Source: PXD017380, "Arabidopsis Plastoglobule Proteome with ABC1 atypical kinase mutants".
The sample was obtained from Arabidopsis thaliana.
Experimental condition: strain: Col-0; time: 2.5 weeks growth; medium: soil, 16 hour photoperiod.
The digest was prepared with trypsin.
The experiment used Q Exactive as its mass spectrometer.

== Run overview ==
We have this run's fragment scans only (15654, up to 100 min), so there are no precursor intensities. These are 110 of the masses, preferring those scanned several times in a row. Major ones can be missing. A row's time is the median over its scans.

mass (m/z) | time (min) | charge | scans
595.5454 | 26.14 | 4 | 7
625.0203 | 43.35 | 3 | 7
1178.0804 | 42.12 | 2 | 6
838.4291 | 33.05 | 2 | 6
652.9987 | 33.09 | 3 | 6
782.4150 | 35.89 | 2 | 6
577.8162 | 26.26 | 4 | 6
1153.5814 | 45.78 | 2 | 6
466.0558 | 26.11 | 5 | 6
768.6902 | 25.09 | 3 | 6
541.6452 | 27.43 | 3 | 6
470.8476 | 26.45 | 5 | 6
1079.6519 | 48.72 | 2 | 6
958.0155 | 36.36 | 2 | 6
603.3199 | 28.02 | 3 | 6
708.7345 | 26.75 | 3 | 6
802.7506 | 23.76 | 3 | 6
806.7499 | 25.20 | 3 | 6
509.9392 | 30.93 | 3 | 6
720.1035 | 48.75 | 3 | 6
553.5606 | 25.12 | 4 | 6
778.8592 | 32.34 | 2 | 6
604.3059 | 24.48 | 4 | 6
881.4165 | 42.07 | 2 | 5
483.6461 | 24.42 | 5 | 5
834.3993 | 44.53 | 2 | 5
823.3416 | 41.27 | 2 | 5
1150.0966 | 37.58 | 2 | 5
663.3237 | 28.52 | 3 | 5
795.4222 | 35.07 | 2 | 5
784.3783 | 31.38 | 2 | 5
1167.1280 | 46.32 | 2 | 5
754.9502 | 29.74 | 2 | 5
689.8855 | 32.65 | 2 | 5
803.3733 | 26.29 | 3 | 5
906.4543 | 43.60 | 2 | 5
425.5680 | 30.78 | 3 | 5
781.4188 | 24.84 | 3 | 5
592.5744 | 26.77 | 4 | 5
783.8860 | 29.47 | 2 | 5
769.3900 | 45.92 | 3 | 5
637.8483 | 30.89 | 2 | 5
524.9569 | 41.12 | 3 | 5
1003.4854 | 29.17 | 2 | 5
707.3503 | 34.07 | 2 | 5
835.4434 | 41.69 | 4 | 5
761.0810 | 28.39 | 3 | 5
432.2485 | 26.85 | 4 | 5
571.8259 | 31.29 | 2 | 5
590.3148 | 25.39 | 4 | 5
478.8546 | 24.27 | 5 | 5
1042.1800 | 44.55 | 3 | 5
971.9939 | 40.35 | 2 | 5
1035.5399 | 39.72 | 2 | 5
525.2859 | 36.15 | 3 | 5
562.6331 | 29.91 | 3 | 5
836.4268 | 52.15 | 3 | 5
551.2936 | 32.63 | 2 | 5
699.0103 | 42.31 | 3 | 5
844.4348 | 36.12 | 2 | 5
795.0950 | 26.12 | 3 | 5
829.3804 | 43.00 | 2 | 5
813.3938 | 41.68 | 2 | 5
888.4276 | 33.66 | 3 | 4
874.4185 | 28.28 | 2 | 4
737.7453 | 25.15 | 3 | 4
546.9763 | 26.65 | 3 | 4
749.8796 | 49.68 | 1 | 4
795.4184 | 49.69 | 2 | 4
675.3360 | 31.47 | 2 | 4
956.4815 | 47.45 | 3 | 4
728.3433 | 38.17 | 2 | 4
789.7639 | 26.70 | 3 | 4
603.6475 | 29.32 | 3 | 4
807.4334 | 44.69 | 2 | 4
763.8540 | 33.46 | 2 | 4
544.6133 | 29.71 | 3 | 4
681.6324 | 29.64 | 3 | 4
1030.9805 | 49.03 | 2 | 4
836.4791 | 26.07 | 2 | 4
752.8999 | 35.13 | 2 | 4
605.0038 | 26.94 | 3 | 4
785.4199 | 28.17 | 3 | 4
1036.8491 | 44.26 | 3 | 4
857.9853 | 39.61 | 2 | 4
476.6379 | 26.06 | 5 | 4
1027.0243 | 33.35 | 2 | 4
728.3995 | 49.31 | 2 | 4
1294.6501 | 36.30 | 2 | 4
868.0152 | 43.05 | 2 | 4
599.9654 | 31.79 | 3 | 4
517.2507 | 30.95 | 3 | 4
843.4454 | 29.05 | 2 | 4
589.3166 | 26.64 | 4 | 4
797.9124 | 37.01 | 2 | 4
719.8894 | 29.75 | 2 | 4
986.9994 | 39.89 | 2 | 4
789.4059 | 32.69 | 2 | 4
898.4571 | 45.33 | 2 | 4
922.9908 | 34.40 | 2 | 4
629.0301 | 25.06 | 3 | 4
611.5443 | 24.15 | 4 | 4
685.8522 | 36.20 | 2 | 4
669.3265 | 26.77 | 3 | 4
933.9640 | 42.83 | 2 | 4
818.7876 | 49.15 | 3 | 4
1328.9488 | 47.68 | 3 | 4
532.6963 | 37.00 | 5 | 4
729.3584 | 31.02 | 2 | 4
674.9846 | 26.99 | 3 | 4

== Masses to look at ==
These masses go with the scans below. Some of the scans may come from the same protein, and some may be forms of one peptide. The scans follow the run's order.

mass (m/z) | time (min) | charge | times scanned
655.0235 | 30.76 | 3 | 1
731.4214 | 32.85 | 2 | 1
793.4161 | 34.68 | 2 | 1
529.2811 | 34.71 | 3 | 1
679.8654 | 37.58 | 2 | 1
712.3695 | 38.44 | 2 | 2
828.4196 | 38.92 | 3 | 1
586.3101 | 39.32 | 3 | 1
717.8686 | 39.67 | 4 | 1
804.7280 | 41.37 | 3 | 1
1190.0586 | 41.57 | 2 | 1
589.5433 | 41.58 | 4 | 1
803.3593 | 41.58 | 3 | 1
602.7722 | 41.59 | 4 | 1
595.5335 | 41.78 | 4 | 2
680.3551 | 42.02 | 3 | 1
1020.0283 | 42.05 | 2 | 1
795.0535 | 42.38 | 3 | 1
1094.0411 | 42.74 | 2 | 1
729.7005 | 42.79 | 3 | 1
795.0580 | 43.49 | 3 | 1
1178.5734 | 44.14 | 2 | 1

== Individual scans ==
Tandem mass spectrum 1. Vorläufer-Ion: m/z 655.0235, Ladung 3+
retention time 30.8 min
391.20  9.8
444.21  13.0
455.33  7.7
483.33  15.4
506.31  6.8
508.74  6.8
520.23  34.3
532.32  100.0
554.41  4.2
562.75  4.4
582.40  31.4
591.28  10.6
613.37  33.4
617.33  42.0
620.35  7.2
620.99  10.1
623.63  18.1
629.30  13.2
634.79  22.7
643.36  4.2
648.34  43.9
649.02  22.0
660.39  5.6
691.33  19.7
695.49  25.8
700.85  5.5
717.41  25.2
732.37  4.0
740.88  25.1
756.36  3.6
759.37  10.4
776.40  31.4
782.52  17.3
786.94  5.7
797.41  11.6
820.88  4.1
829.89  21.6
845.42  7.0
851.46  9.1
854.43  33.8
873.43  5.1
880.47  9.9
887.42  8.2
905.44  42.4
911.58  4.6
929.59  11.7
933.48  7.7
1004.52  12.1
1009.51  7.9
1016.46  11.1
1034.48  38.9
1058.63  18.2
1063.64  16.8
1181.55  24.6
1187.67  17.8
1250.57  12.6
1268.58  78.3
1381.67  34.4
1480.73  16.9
Likeliest peptide: IK[Methyl]NIVISFEEQKEESR - strong
From: Small ribosomal subunit protein uS15c (rps15, P56805)
Fragment assignments:
391.20,y3
444.21,y7-H2O++
483.33,b4
508.74,y8-H2O++
520.23,y4
554.41,a5
582.40,b5
591.28,y9++
617.33,y15+++
634.79,y10++
648.34,y5
649.02,prec-H2O+++
691.33,y11++
695.49,b6
732.37,y12-NH3++
740.88,y12++
759.37,y6-NH3
776.40,y6
782.52,b7
786.94,b13++
797.41,y13++
845.42,y14-H2O++
851.46,b14++
854.43,y14++
887.42,y7-H2O
905.44,y7
911.58,b8-H2O
929.59,b8
1016.46,y8-H2O
1034.48,y8
1058.63,b9
1181.55,y9
1187.67,b10
1250.57,y10-H2O
1268.58,y10
1381.67,y11
1480.73,y12

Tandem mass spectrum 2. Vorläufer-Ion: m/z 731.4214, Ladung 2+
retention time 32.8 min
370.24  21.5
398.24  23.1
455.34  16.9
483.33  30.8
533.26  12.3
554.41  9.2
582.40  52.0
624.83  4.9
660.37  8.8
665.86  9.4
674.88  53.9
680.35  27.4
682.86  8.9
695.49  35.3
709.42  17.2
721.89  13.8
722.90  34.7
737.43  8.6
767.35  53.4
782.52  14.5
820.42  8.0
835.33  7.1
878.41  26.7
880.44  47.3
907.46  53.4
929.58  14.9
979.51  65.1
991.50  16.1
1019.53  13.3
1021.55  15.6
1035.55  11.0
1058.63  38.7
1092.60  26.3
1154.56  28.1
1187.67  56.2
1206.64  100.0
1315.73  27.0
Against scan 1, the neutral mass is about 501.22 Da lighter. Recurring here: that scan's b4, b5, b6, b7, b8, b9 and b10. Shifted by that mass: that scan's y8 to 533.26 (y4 here), y10 to 767.35 (y6 here), y11 to 880.44 (y7 here), y12 to 979.51 (y8 here).
Likeliest peptide: IK[Methyl]NIVISFEEQK - strong
From: Small ribosomal subunit protein uS15c (rps15, P56805)
Fragment assignments:
370.24,b3
455.34,a4
483.33,b4
533.26,y4
554.41,a5
582.40,b5
665.86,y11-H2O++
674.88,y11++
695.49,b6
722.90,prec-NH3++
767.35,y6
782.52,b7
880.44,y7
929.58,b8
979.51,y8
1058.63,b9
1092.60,y9
1187.67,b10
1206.64,y10
1315.73,b11

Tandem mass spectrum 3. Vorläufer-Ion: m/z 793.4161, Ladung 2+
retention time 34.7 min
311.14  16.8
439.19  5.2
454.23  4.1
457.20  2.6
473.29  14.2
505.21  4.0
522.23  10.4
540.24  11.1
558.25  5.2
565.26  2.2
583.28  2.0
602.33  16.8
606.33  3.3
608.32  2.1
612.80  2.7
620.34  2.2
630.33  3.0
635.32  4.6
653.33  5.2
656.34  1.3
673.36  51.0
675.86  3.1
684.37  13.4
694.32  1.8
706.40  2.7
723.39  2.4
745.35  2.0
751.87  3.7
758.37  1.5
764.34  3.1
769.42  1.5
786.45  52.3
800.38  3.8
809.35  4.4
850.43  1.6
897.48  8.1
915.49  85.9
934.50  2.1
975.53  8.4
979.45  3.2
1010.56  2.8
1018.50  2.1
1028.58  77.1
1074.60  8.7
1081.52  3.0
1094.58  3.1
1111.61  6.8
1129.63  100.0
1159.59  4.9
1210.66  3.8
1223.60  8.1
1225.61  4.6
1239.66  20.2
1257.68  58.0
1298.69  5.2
Likeliest peptide: EAQQTLEIAEANLR - very strong
From: ATP synthase epsilon chain, chloroplastic (atpE, P09468)
Fragment assignments:
311.14,b3-H2O
439.19,b4-H2O
473.29,y4
558.25,b5
602.33,y5
620.34,y11-H2O++
653.33,b6-H2O
656.34,y6-NH3
673.36,y6
684.37,y12-H2O++
769.42,y7-NH3
786.45,y7
800.38,b7
897.48,y8-H2O
915.49,y8
1010.56,y9-H2O
1028.58,y9
1111.61,y10-H2O
1129.63,y10
1239.66,y11-H2O
1257.68,y11

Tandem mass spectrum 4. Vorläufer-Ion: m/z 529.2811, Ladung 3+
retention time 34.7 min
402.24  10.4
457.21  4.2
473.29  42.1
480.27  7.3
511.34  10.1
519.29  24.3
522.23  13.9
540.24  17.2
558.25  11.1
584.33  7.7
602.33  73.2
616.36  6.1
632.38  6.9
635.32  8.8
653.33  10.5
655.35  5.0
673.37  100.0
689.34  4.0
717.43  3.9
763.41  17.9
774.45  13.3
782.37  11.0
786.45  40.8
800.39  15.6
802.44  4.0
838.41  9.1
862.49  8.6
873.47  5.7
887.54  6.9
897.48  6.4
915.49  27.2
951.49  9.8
The same neutral mass as scan 3, in a different charge state and at about the same time. Shared peaks include scan 3's b5, b7, y4, y5, y6, y7 and y8.
Likeliest peptide: EAQQTLEIAEANLR - very strong
From: ATP synthase epsilon chain, chloroplastic (atpE, P09468)
Fragment assignments:
402.24,y3
457.21,b4
473.29,y4
540.24,b5-H2O
558.25,b5
584.33,y5-H2O
602.33,y5
653.33,b6-H2O
655.35,y6-H2O
673.37,y6
782.37,b7-H2O
786.45,y7
800.39,b7
897.48,y8-H2O
915.49,y8

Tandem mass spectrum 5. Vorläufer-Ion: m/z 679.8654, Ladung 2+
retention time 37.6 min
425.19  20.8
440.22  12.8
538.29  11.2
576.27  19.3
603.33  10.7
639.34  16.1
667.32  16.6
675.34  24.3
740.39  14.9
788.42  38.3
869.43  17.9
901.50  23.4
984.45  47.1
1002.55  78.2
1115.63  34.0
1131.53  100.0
Likeliest peptide: NEITILVNDAEK - very strong
From: ATP synthase epsilon chain, chloroplastic (atpE, P09468)
Fragment assignments:
576.27,y5
675.34,y6
788.42,y7
901.50,y8
1002.55,y9
1115.63,y10

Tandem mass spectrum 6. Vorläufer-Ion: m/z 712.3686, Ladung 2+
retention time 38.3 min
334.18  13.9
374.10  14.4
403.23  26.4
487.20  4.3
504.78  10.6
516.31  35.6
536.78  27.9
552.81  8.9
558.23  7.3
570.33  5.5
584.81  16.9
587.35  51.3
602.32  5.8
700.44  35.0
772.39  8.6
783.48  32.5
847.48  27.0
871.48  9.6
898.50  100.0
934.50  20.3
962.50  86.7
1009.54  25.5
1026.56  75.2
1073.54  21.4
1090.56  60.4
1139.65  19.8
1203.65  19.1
Likeliest peptide: GYLQDM[Oxidation]LALVER - very strong
From: Cytochrome b-c1 complex subunit 7-1, mitochondrial (QCR7-1, Q9SUU5)
Fragment assignments:
334.18,b3
403.23,y3
516.31,y4
536.78,y9-H2O++
570.33,y5-NH3
587.35,y5
602.32,y10++
700.44,y6
783.48,y7-CH4SO
847.48,y7
898.50,y8-CH4SO
962.50,y8
1026.56,y9-CH4SO
1073.54,y9-NH3
1090.56,y9
1139.65,y10-CH4SO
1203.65,y10

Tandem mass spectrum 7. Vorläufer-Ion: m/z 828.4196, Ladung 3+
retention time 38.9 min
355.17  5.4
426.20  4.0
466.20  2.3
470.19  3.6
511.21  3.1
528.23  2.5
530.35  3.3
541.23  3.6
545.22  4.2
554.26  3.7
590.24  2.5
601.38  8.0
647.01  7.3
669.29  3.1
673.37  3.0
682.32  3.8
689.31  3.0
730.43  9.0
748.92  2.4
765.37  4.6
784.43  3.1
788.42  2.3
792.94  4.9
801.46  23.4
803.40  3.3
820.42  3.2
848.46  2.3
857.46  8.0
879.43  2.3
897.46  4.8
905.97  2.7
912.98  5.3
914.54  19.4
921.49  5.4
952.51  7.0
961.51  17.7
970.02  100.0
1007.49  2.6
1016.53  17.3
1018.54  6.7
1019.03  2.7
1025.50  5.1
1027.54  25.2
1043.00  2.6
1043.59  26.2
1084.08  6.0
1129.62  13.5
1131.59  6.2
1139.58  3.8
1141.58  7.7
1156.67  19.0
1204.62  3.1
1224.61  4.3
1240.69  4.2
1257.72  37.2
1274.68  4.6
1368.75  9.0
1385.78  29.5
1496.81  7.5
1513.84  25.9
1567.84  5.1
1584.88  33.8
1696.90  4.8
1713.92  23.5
Likeliest peptide: NSDIDPQEAQQTLEIAEANLRK - very strong
From: ATP synthase epsilon chain, chloroplastic (atpE, P09468)
Fragment assignments:
426.20,PQEA internal
470.19,DPQE internal
530.35,y4
545.22,b5
554.26,PQEAQ internal
601.38,y5
682.32,PQEAQQ internal
730.43,y6
784.43,y7-NH3
792.94,y14++
801.46,y7
848.46,y15-H2O++
857.46,y15++
912.98,y16-NH3++
914.54,y8
921.49,y16++
961.51,y17-NH3++
970.02,y17++
1019.03,y18-NH3++
1027.54,y18++
1043.59,y9
1084.08,y19++
1141.58,y20++
1156.67,y10
1240.69,y11-NH3
1257.72,y11
1368.75,y12-NH3
1385.78,y12
1496.81,y13-NH3
1513.84,y13
1567.84,y14-NH3
1584.88,y14
1696.90,y15-NH3
1713.92,y15

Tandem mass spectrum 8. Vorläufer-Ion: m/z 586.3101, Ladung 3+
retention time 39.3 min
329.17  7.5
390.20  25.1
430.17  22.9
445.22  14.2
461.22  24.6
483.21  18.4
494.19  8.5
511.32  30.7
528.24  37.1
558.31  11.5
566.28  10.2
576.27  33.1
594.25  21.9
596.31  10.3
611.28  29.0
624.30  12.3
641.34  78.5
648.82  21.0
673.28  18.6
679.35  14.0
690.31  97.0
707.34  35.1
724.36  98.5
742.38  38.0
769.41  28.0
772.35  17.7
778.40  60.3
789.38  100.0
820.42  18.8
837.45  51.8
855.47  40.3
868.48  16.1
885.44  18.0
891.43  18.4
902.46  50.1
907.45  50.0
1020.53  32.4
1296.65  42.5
Likeliest peptide: IGNNEITILVNDAEKN - strong
From: ATP synthase epsilon chain, chloroplastic (atpE, P09468)
Fragment assignments:
390.20,y3
528.24,b5
576.27,y5
624.30,b6-NH3
641.34,b6
673.28,y6-NH3
690.31,y6
724.36,b7-H2O
742.38,b7
772.35,y7-NH3
789.38,y7
837.45,b8-H2O
855.47,b8
885.44,y8-NH3
902.46,y8

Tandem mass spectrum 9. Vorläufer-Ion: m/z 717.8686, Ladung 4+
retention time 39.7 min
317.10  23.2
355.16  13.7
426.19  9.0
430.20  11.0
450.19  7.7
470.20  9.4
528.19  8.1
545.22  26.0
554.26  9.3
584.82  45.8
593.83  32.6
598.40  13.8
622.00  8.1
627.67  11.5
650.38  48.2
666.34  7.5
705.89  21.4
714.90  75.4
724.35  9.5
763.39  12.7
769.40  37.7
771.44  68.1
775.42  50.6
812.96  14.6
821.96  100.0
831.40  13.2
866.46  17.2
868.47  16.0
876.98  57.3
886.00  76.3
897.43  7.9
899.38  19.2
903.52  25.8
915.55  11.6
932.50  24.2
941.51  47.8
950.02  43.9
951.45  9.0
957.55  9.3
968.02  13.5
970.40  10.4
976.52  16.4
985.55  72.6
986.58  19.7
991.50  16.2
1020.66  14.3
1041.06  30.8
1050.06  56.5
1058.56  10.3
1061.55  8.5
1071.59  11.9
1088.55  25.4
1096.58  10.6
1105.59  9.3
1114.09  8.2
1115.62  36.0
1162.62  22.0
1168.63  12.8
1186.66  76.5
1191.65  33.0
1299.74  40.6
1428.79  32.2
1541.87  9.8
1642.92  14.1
Compared with scan 7, this peptide measures about 385.21 Da heavier. Shared peaks include that scan's b5. Moved by the same mass: that scan's y4 to 915.55 (y8 here), y5 to 986.58 (y9 here), y6 to 1115.62 (y10 here), y7 to 1186.66 (y11 here), y8 to 1299.74 (y12 here).
Likeliest peptide: NSDIDPQEAQQTLEIAEANLRKAEGK - very strong
From: ATP synthase epsilon chain, chloroplastic (atpE, P09468)
Fragment assignments:
355.16,PQE internal
430.20,b4
545.22,b5
584.82,y11-H2O++
593.83,y11++
650.38,y12++
705.89,y13-H2O++
714.90,y13++
771.44,y14++
775.42,y21+++
812.96,y15-H2O++
821.96,y15++
876.98,y16-H2O++
886.00,y16++
899.38,b8
915.55,y8
941.51,y17-NH3++
950.02,y17++
976.52,y18-H2O++
985.55,y18++
986.58,y9
1041.06,y19-H2O++
1050.06,y19++
1105.59,y20-NH3++
1114.09,y20++
1115.62,y10
1162.62,y21++
1168.63,y11-H2O
1186.66,y11
1299.74,y12
1428.79,y13
1541.87,y14
1642.92,y15

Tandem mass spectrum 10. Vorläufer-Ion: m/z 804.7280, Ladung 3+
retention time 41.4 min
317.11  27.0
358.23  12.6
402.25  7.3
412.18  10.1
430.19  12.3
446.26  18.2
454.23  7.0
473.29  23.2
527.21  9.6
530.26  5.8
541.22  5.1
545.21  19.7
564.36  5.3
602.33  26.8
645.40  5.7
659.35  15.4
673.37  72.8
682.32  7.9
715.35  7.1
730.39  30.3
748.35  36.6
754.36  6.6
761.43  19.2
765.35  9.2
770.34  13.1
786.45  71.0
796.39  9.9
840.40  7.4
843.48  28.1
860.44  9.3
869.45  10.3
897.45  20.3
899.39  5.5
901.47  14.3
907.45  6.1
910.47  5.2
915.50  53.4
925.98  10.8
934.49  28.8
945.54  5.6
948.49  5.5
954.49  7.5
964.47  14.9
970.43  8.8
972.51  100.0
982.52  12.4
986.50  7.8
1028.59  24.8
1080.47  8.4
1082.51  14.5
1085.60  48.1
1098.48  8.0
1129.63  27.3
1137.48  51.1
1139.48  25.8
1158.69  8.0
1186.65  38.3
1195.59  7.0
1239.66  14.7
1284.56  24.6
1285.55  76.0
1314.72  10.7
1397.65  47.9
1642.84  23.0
Compared with scan 7, the neutral mass is about 71.07 Da lighter. The peaks in common include scan 7's b5. Moved by the same mass: that scan's y9 to 972.51 (y8 here), y10 to 1085.60 (y9 here), y11 to 1186.65 (y10 here), y12 to 1314.72 (y11 here), y15 to 1642.84 (y14 here).
Likeliest peptide: NSDIDPQEAQQTLE[Carbamidomethyl]IAEANLR - moderate
From: ATP synthase epsilon chain, chloroplastic (atpE, P09468), if the peptide is right
Fragment assignments:
317.11,b3
402.25,y3
412.18,b4-H2O
430.19,b4
454.23,IDPQ internal
473.29,y4
527.21,b5-H2O
545.21,b5
602.33,y5
673.37,y6
682.32,PQEAQQ internal
770.34,b7
786.45,y7
899.39,b8
925.98,y16-NH3++
934.49,y16++
954.49,y8-H2O
970.43,b9
972.51,y8
1080.47,b10-H2O
1085.60,y9
1098.48,b10
1186.65,y10
1314.72,y11
1642.84,y14

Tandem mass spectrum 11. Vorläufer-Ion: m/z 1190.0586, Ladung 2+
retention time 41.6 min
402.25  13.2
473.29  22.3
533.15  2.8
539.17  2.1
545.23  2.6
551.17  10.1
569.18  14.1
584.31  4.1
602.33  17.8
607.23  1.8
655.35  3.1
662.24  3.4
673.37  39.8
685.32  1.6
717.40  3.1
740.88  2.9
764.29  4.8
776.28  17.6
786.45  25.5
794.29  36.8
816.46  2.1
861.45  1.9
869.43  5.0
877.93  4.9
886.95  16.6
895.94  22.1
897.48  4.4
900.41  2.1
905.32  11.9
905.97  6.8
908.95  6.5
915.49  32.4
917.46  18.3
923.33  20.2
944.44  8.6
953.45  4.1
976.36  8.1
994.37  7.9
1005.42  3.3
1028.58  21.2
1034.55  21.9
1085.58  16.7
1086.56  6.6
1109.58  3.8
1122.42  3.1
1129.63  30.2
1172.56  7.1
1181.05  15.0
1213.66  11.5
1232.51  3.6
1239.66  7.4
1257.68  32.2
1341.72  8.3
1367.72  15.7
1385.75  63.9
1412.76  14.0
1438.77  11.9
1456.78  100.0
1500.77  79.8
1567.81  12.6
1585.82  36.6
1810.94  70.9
Compared with scan 4, the neutral mass is about 793.28 Da heavier. Recurring here: scan 4's y3, y4, y5, y6, y7 and y8.
Likeliest peptide: NSDIDPQEAQQTLEIAEANLR and an aluminium ion in place of three protons (+23.958 Da), position not fixed by the fragments - strong
From: ATP synthase epsilon chain, chloroplastic (atpE, P09468)
Fragment assignments:
402.25,y3
473.29,y4
551.17,b5-H2O
569.18,b5
584.31,y5-H2O
602.33,y5
655.35,y6-H2O
673.37,y6
776.28,b7-H2O
786.45,y7
794.29,b7
897.48,y8-H2O
905.32,b8-H2O
905.97,y16++
915.49,y8
923.33,b8
976.36,b9-H2O
994.37,b9
1028.58,y9
1129.63,y10
1181.05,prec-H2O++
1257.68,y11
1385.75,y12
1438.77,y13-H2O
1456.78,y13
1567.81,y14-H2O
1585.82,y14
1810.94,y16

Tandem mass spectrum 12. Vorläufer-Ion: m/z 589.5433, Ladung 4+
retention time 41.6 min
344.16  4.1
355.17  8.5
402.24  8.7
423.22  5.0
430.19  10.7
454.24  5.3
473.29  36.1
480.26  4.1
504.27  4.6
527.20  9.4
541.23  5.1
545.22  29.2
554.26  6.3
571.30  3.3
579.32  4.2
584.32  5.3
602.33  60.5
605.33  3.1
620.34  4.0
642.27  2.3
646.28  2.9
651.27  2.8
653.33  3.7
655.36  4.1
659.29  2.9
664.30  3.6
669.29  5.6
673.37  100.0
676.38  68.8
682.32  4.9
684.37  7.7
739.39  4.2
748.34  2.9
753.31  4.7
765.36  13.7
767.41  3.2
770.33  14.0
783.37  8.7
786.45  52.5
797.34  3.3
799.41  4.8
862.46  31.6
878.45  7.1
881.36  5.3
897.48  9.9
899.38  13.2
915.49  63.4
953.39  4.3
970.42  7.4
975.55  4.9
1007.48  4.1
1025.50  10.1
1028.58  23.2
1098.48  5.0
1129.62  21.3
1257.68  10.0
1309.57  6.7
Relative to scan 11, the neutral mass is about 23.96 Da lighter. Recurring here: that scan's y4, y5, y6, y7, y8, y9, y10 and y11. Shifted by that mass: scan 11's b5 to 545.22, b7 to 770.33, b8 to 899.38, b9 to 970.42.
Likeliest peptide: NSDIDPQEAQQTLEIAEANLR - very strong
From: ATP synthase epsilon chain, chloroplastic (atpE, P09468)
Fragment assignments:
430.19,b4
454.24,IDPQ internal
473.29,y4
545.22,b5
554.26,PQEAQ internal
584.32,y5-H2O
602.33,y5
620.34,y11-H2O++
642.27,b6
655.36,y6-H2O
673.37,y6
682.32,PQEAQQ internal
684.37,y12-H2O++
753.31,b7-NH3
770.33,b7
786.45,y7
881.36,b8-H2O
897.48,y8-H2O
899.38,b8
915.49,y8
953.39,b9-NH3
970.42,b9
1028.58,y9
1098.48,b10
1129.62,y10
1257.68,y11
1309.57,b12-H2O

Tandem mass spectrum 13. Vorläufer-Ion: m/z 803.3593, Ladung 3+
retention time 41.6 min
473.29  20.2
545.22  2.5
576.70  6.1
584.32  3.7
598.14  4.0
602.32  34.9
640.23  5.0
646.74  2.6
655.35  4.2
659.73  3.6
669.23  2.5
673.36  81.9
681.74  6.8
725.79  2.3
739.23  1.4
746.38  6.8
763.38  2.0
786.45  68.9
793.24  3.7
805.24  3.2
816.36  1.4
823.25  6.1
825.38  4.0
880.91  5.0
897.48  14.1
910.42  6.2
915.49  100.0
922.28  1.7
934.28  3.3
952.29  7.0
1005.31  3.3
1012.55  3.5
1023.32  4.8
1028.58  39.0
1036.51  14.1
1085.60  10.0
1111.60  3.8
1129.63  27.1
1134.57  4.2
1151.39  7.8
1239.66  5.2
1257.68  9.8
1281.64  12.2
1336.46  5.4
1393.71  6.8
Against scan 12, the neutral mass is about 52.91 Da heavier. Shared peaks include that scan's y5, y6, y7, y8, y9, y10 and y11. Shifted by that mass: that scan's b5 to 598.14, b7 to 823.25, b8 to 952.29, b9 to 1023.32, b10 to 1151.39.
Likeliest peptide: NSDIDPQEAQQTLEIAEANLR + an iron(III) ion in place of three protons (+52.911 Da) (site open) - strong
From: ATP synthase epsilon chain, chloroplastic (atpE, P09468)
Fragment assignments:
584.32,y5-H2O
598.14,b5
602.32,y5
655.35,y6-H2O
673.36,y6
786.45,y7
805.24,b7-H2O
823.25,b7
897.48,y8-H2O
915.49,y8
934.28,b8-H2O
952.29,b8
1005.31,b9-H2O
1023.32,b9
1028.58,y9
1111.60,y10-H2O
1129.63,y10
1151.39,b10
1239.66,y11-H2O
1257.68,y11

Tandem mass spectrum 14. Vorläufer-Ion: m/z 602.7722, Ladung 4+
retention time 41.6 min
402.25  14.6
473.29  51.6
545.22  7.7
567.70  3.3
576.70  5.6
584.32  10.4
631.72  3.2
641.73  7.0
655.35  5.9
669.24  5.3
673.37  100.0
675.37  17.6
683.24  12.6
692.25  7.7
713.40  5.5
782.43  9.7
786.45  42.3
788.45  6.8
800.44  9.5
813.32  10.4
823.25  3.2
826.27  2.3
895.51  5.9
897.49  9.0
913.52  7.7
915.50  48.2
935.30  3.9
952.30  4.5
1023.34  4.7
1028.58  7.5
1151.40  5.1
Same neutral mass as scan 13, at another charge and at about the same time. A modification may sit on another residue here, which would move the fragments between the two sites. Shared peaks include scan 13's b8, b9, b10, y6, y7, y8 and y9.
Likeliest peptide: NSDIDPQEAQQTLEIAEANLR + an iron(III) ion in place of three protons (+52.911 Da) (site open) - strong
From: ATP synthase epsilon chain, chloroplastic (atpE, P09468)
Fragment assignments:
402.25,y3
473.29,y4
545.22,b5
584.32,y5-H2O
655.35,y6-H2O
673.37,y6
786.45,y7
897.49,y8-H2O
915.50,y8
952.30,b8
1023.34,b9
1028.58,y9
1151.40,b10

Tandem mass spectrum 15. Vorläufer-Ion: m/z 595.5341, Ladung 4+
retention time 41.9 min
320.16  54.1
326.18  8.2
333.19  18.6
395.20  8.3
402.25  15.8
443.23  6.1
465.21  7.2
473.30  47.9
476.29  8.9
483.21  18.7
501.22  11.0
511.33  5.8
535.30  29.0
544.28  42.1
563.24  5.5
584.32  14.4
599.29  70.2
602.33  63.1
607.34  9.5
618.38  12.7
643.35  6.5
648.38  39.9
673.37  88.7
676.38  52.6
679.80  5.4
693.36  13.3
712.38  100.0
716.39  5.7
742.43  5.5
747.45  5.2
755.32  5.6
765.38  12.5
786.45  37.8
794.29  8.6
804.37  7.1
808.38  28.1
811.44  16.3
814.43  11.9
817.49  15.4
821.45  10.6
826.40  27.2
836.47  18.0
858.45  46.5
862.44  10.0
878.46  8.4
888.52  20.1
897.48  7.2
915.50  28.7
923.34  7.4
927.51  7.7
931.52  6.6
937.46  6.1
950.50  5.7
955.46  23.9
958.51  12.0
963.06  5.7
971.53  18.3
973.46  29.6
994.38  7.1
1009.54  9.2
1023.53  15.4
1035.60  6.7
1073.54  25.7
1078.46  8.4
Likeliest peptide: NSDIDPQEAQQTLEIAEANLR with an aluminium ion in place of three protons (+23.958 Da) (unlocalised) - weak
From: ATP synthase epsilon chain, chloroplastic (atpE, P09468), if the peptide is right
Fragment assignments:
402.25,y3
584.32,y5-H2O
602.33,y5
673.37,y6
786.45,y7
794.29,b7
897.48,y8-H2O
915.50,y8
923.34,b8
994.38,b9

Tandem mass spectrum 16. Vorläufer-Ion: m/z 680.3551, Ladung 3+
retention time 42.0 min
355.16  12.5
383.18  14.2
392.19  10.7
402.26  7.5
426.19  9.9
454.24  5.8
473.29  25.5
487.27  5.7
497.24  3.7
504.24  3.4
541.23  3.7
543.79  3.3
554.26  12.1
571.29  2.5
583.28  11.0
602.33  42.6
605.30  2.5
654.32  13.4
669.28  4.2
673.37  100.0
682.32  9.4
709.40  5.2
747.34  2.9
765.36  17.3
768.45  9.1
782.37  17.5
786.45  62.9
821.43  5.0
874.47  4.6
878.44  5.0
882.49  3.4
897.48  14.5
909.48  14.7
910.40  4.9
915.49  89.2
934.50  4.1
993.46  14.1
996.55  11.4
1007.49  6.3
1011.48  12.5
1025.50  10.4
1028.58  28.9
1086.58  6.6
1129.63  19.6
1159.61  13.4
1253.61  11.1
Compared with scan 12, the neutral mass is about 316.10 Da lighter. Shared peaks include that scan's y4, y5, y6, y7, y8, y9 and y10. Shifted by that mass: scan 12's b8 to 583.28 (b5 here), b9 to 654.32 (b6 here), b10 to 782.37 (b7 here).
Likeliest peptide: IDPQEAQQTLEIAEANLR - very strong
From: ATP synthase epsilon chain, chloroplastic (atpE, P09468)
Fragment assignments:
473.29,y4
554.26,PQEAQ internal
583.28,b5
602.33,y5
654.32,b6
673.37,y6
682.32,PQEAQQ internal
768.45,y7-H2O
782.37,b7
786.45,y7
897.48,y8-H2O
915.49,y8
993.46,b9-H2O
1011.48,b9
1028.58,y9
1129.63,y10
1253.61,b11

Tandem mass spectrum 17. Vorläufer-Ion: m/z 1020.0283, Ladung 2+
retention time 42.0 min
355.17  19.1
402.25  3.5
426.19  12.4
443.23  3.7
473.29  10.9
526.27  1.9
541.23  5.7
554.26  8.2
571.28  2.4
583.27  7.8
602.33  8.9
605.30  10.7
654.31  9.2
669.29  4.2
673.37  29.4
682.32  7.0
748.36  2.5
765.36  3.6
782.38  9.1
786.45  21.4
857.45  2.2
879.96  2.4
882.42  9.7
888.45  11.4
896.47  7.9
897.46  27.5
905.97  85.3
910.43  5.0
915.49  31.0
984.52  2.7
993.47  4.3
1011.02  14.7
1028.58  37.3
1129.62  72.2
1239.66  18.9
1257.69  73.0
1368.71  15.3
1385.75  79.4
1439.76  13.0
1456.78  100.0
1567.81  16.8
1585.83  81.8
The same neutral mass as scan 16, in a different charge state and at about the same time. Shared peaks include scan 16's b7, y4, y5, y6, y7, y8, y9 and y10.
Likeliest peptide: IDPQEAQQTLEIAEANLR - very strong
From: ATP synthase epsilon chain, chloroplastic (atpE, P09468)
Fragment assignments:
402.25,y3
473.29,y4
554.26,PQEAQ internal
583.27,b5
602.33,y5
654.31,b6
673.37,y6
682.32,PQEAQQ internal
782.38,b7
786.45,y7
857.45,y15++
897.46,y16-NH3++
905.97,y16++
910.43,b8
915.49,y8
993.47,b9-H2O
1011.02,prec-H2O++
1028.58,y9
1129.62,y10
1239.66,y11-H2O
1257.69,y11
1368.71,y12-NH3
1385.75,y12
1439.76,y13-NH3
1456.78,y13
1567.81,y14-H2O
1585.83,y14

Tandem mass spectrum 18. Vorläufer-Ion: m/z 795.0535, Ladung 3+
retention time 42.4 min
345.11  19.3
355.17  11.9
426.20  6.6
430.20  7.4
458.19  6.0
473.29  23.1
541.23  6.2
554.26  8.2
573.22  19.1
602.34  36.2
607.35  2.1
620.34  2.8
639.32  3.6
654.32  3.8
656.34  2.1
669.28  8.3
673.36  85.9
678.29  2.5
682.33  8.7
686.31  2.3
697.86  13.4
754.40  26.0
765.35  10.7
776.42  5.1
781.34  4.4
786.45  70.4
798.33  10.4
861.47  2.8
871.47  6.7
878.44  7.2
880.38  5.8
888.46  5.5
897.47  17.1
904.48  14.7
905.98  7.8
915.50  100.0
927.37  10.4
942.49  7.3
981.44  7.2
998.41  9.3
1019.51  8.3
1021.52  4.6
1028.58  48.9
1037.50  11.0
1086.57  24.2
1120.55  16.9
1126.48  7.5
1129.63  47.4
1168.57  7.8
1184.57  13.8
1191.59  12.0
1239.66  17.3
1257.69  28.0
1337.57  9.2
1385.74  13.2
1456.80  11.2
Compared with scan 12, this peptide measures about 27.99 Da heavier. Shared peaks include scan 12's y4, y5, y6, y7, y8, y9, y10 and y11. Moved by the same mass: scan 12's b4 to 458.19, b5 to 573.22, b7 to 798.33, b8 to 927.37, b9 to 998.41.
Likeliest peptide: NS[Formyl]DIDPQEAQQTLEIAEANLR - weak; or [Formyl]-NSDIDPQEAQQTLEIAEANLR - very weak
The site of the modification is ambiguous.
From: ATP synthase epsilon chain, chloroplastic (atpE, P09468)
Fragment assignments for the first candidate:
345.11,b3
355.17,PQE internal
430.20,a4
458.19,b4
473.29,y4
554.26,PQEAQ internal
573.22,b5
602.34,y5
620.34,y11-H2O++
656.34,y6-NH3
673.36,y6
786.45,y7
798.33,b7
897.47,y8-H2O
905.98,y16++
915.50,y8
927.37,b8
998.41,b9
1028.58,y9
1126.48,b10
1129.63,y10
1239.66,y11-H2O
1257.69,y11
1337.57,b12-H2O
1385.74,y12
1456.80,y13

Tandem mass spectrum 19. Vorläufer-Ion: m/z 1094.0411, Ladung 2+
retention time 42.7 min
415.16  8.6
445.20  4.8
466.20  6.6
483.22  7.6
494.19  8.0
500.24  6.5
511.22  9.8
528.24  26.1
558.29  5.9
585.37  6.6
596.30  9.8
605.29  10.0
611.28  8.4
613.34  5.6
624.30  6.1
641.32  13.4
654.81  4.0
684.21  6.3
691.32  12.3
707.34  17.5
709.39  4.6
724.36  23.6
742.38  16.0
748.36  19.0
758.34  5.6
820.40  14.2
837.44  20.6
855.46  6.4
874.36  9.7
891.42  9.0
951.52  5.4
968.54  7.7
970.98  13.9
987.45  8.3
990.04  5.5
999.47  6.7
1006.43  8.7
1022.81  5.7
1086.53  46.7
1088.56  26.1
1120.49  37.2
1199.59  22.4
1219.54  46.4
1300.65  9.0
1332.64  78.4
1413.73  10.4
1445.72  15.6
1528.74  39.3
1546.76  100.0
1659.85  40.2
Compared with scan 8, this peptide measures about 430.16 Da heavier. Shared peaks include that scan's b5, b6, b7 and b8. Moved by the same mass: that scan's y5 to 1006.43 (y9 here), y6 to 1120.49 (y10 here), y7 to 1219.54 (y11 here), y8 to 1332.64 (y12 here).
Likeliest peptide: IGNNEITILVNDAEKNSDID - strong
From: ATP synthase epsilon chain, chloroplastic (atpE, P09468)
Fragment assignments:
511.22,b5-NH3
528.24,b5
624.30,b6-NH3
641.32,b6
691.32,y6
724.36,b7-H2O
742.38,b7
837.44,b8-H2O
855.46,b8
874.36,y8-NH3
891.42,y8
951.52,b9-NH3
968.54,b9
970.98,b18++
1006.43,y9
1120.49,y10
1219.54,y11
1332.64,y12
1445.72,y13
1528.74,y14-H2O
1546.76,y14
1659.85,y15

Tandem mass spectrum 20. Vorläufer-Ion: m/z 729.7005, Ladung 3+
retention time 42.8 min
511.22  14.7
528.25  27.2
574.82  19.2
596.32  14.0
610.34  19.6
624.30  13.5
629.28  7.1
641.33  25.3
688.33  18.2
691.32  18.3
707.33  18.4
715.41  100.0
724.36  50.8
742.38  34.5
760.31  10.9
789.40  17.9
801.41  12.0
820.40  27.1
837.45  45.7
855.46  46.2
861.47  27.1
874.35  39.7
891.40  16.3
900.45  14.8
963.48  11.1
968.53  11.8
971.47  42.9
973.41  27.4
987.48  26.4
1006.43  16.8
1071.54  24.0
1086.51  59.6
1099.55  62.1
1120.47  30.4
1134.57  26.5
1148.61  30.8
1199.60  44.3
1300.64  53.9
Same neutral mass as scan 19, in a different charge state and at about the same time. The peaks in common include that scan's b6, b7, b8, b9, y6, y8, y9 and y10.
Likeliest peptide: IGNNEITILVNDAEKNSDID - strong
From: ATP synthase epsilon chain, chloroplastic (atpE, P09468)
Fragment assignments:
511.22,b5-NH3
528.25,b5
624.30,b6-NH3
641.33,b6
691.32,y6
724.36,b7-H2O
742.38,b7
837.45,b8-H2O
855.46,b8
891.40,y8
968.53,b9
1006.43,y9
1120.47,y10

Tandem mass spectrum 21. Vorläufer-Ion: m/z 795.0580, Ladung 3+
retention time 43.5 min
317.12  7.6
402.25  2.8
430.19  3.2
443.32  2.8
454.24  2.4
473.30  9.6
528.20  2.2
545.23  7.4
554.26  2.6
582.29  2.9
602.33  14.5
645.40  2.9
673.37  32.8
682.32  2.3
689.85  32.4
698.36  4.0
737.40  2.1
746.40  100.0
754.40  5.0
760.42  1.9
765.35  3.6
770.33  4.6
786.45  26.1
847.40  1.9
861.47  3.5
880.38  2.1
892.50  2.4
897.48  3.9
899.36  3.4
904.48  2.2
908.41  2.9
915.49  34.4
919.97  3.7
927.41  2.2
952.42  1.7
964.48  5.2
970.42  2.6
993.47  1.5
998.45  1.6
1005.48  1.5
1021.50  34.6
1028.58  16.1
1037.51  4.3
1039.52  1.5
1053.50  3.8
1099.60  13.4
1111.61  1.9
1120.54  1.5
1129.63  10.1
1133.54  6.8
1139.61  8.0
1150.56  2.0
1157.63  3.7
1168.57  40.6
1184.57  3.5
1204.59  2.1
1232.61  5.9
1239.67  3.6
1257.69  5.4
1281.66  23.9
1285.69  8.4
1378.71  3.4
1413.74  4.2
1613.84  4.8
Relative to scan 12, this peptide measures about 28.01 Da heavier. The peaks in common include scan 12's b7, b8, b9, y5, y6, y7, y8 and y9. Shifted by that mass: scan 12's y10 to 1157.63, y11 to 1285.69.
Likeliest peptide: NSDIDPQEAQQT[Formyl]LEIAEANLR - moderate
From: ATP synthase epsilon chain, chloroplastic (atpE, P09468), if the peptide is right
Fragment assignments:
317.12,b3
402.25,y3
430.19,b4
528.20,b5-NH3
545.23,b5
554.26,PQEAQ internal
602.33,y5
673.37,y6
682.32,PQEAQQ internal
698.36,y12-H2O++
770.33,b7
786.45,y7
897.48,y8-H2O
899.36,b8
915.49,y8
919.97,y16++
952.42,b9-H2O
970.42,b9
1028.58,y9
1139.61,y10-H2O
1157.63,y10
1285.69,y11
1413.74,y12
1613.84,y14

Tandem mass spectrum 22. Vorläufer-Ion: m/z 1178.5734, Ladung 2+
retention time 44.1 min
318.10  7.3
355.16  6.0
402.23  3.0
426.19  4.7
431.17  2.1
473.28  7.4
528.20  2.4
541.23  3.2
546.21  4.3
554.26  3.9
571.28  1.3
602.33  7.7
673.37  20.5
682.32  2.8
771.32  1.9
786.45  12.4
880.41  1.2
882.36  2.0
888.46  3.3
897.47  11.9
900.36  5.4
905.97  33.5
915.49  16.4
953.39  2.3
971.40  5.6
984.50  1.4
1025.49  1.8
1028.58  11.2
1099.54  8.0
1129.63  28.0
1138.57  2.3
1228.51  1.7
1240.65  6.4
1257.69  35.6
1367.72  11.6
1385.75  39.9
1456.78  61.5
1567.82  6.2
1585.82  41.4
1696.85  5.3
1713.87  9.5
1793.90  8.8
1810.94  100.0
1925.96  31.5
Relative to scan 12, the neutral mass is about 0.99 Da heavier. The peaks in common include that scan's y5, y6, y7, y8, y9, y10 and y11. Shifted by that mass: that scan's b5 to 546.21, b7 to 771.32, b8 to 900.36, b9 to 971.40.
Likeliest peptide: N[Deamidated]SDIDPQEAQQTLEIAEANLR - very strong
From: ATP synthase epsilon chain, chloroplastic (atpE, P09468)
Fragment assignments:
318.10,b3
528.20,b5-H2O
546.21,b5
554.26,PQEAQ internal
602.33,y5
673.37,y6
682.32,PQEAQQ internal
771.32,b7
786.45,y7
882.36,b8-H2O
900.36,b8
905.97,y16++
915.49,y8
953.39,b9-H2O
971.40,b9
1028.58,y9
1129.63,y10
1240.65,y11-NH3
1257.69,y11
1367.72,y12-H2O
1385.75,y12
1456.78,y13
1567.82,y14-H2O
1585.82,y14
1696.85,y15-NH3
1713.87,y15
1793.90,y16-NH3
1810.94,y16
1925.96,y17

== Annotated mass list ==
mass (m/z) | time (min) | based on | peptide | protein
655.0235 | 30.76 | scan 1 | IK[Methyl]NIVISFEEQKEESR | rps15
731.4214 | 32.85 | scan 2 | IK[Methyl]NIVISFEEQK | rps15
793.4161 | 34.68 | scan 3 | EAQQTLEIAEANLR | atpE
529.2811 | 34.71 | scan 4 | EAQQTLEIAEANLR | atpE
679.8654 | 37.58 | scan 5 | NEITILVNDAEK | atpE
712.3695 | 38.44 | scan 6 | GYLQDM[Oxidation]LALVER | QCR7-1
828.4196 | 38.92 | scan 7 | NSDIDPQEAQQTLEIAEANLRK | atpE
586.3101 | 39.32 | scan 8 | IGNNEITILVNDAEKN | atpE
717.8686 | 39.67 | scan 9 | NSDIDPQEAQQTLEIAEANLRKAEGK | atpE
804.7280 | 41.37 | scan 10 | NSDIDPQEAQQTLE[Carbamidomethyl]IAEANLR (uncertain) | atpE, if the peptide is right
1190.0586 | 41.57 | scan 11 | NSDIDPQEAQQTLEIAEANLR and an aluminium ion in place of three protons (+23.958 Da), position not fixed by the fragments | atpE
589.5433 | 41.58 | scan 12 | NSDIDPQEAQQTLEIAEANLR | atpE
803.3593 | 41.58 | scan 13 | NSDIDPQEAQQTLEIAEANLR and an iron(III) ion in place of three protons (+52.911 Da), position not fixed by the fragments | atpE
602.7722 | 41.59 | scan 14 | NSDIDPQEAQQTLEIAEANLR + an iron(III) ion in place of three protons (+52.911 Da) (site open) | atpE
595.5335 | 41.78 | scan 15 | NSDIDPQEAQQTLEIAEANLR + an aluminium ion in place of three protons (+23.958 Da) (site open) (only a guess) | atpE, if the peptide is right
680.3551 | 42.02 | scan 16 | IDPQEAQQTLEIAEANLR | atpE
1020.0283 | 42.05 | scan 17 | IDPQEAQQTLEIAEANLR | atpE
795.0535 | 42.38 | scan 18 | NS[Formyl]DIDPQEAQQTLEIAEANLR (site uncertain) | atpE
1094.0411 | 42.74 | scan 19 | IGNNEITILVNDAEKNSDID | atpE
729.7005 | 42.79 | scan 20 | IGNNEITILVNDAEKNSDID | atpE
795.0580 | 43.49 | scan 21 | NSDIDPQEAQQT[Formyl]LEIAEANLR (uncertain) | atpE, if the peptide is right
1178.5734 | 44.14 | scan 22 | N[Deamidated]SDIDPQEAQQTLEIAEANLR | atpE

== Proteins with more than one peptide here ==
- Scans 1 and 2: 2 peptides of Small ribosomal subunit protein uS15c (rps15, P56805). These scans cover residues 2-17 of its 88 residues.
- Scans 3, 4, 5, 7, 8, 9, 11, 12, 13, 14, 16, 17, 18, 19, 20 and 22: 8 peptides of ATP synthase epsilon chain, chloroplastic (atpE, P09468). These scans cover residues 69-109 of its 132 residues. Scans 10, 15 and 21 may belong here too.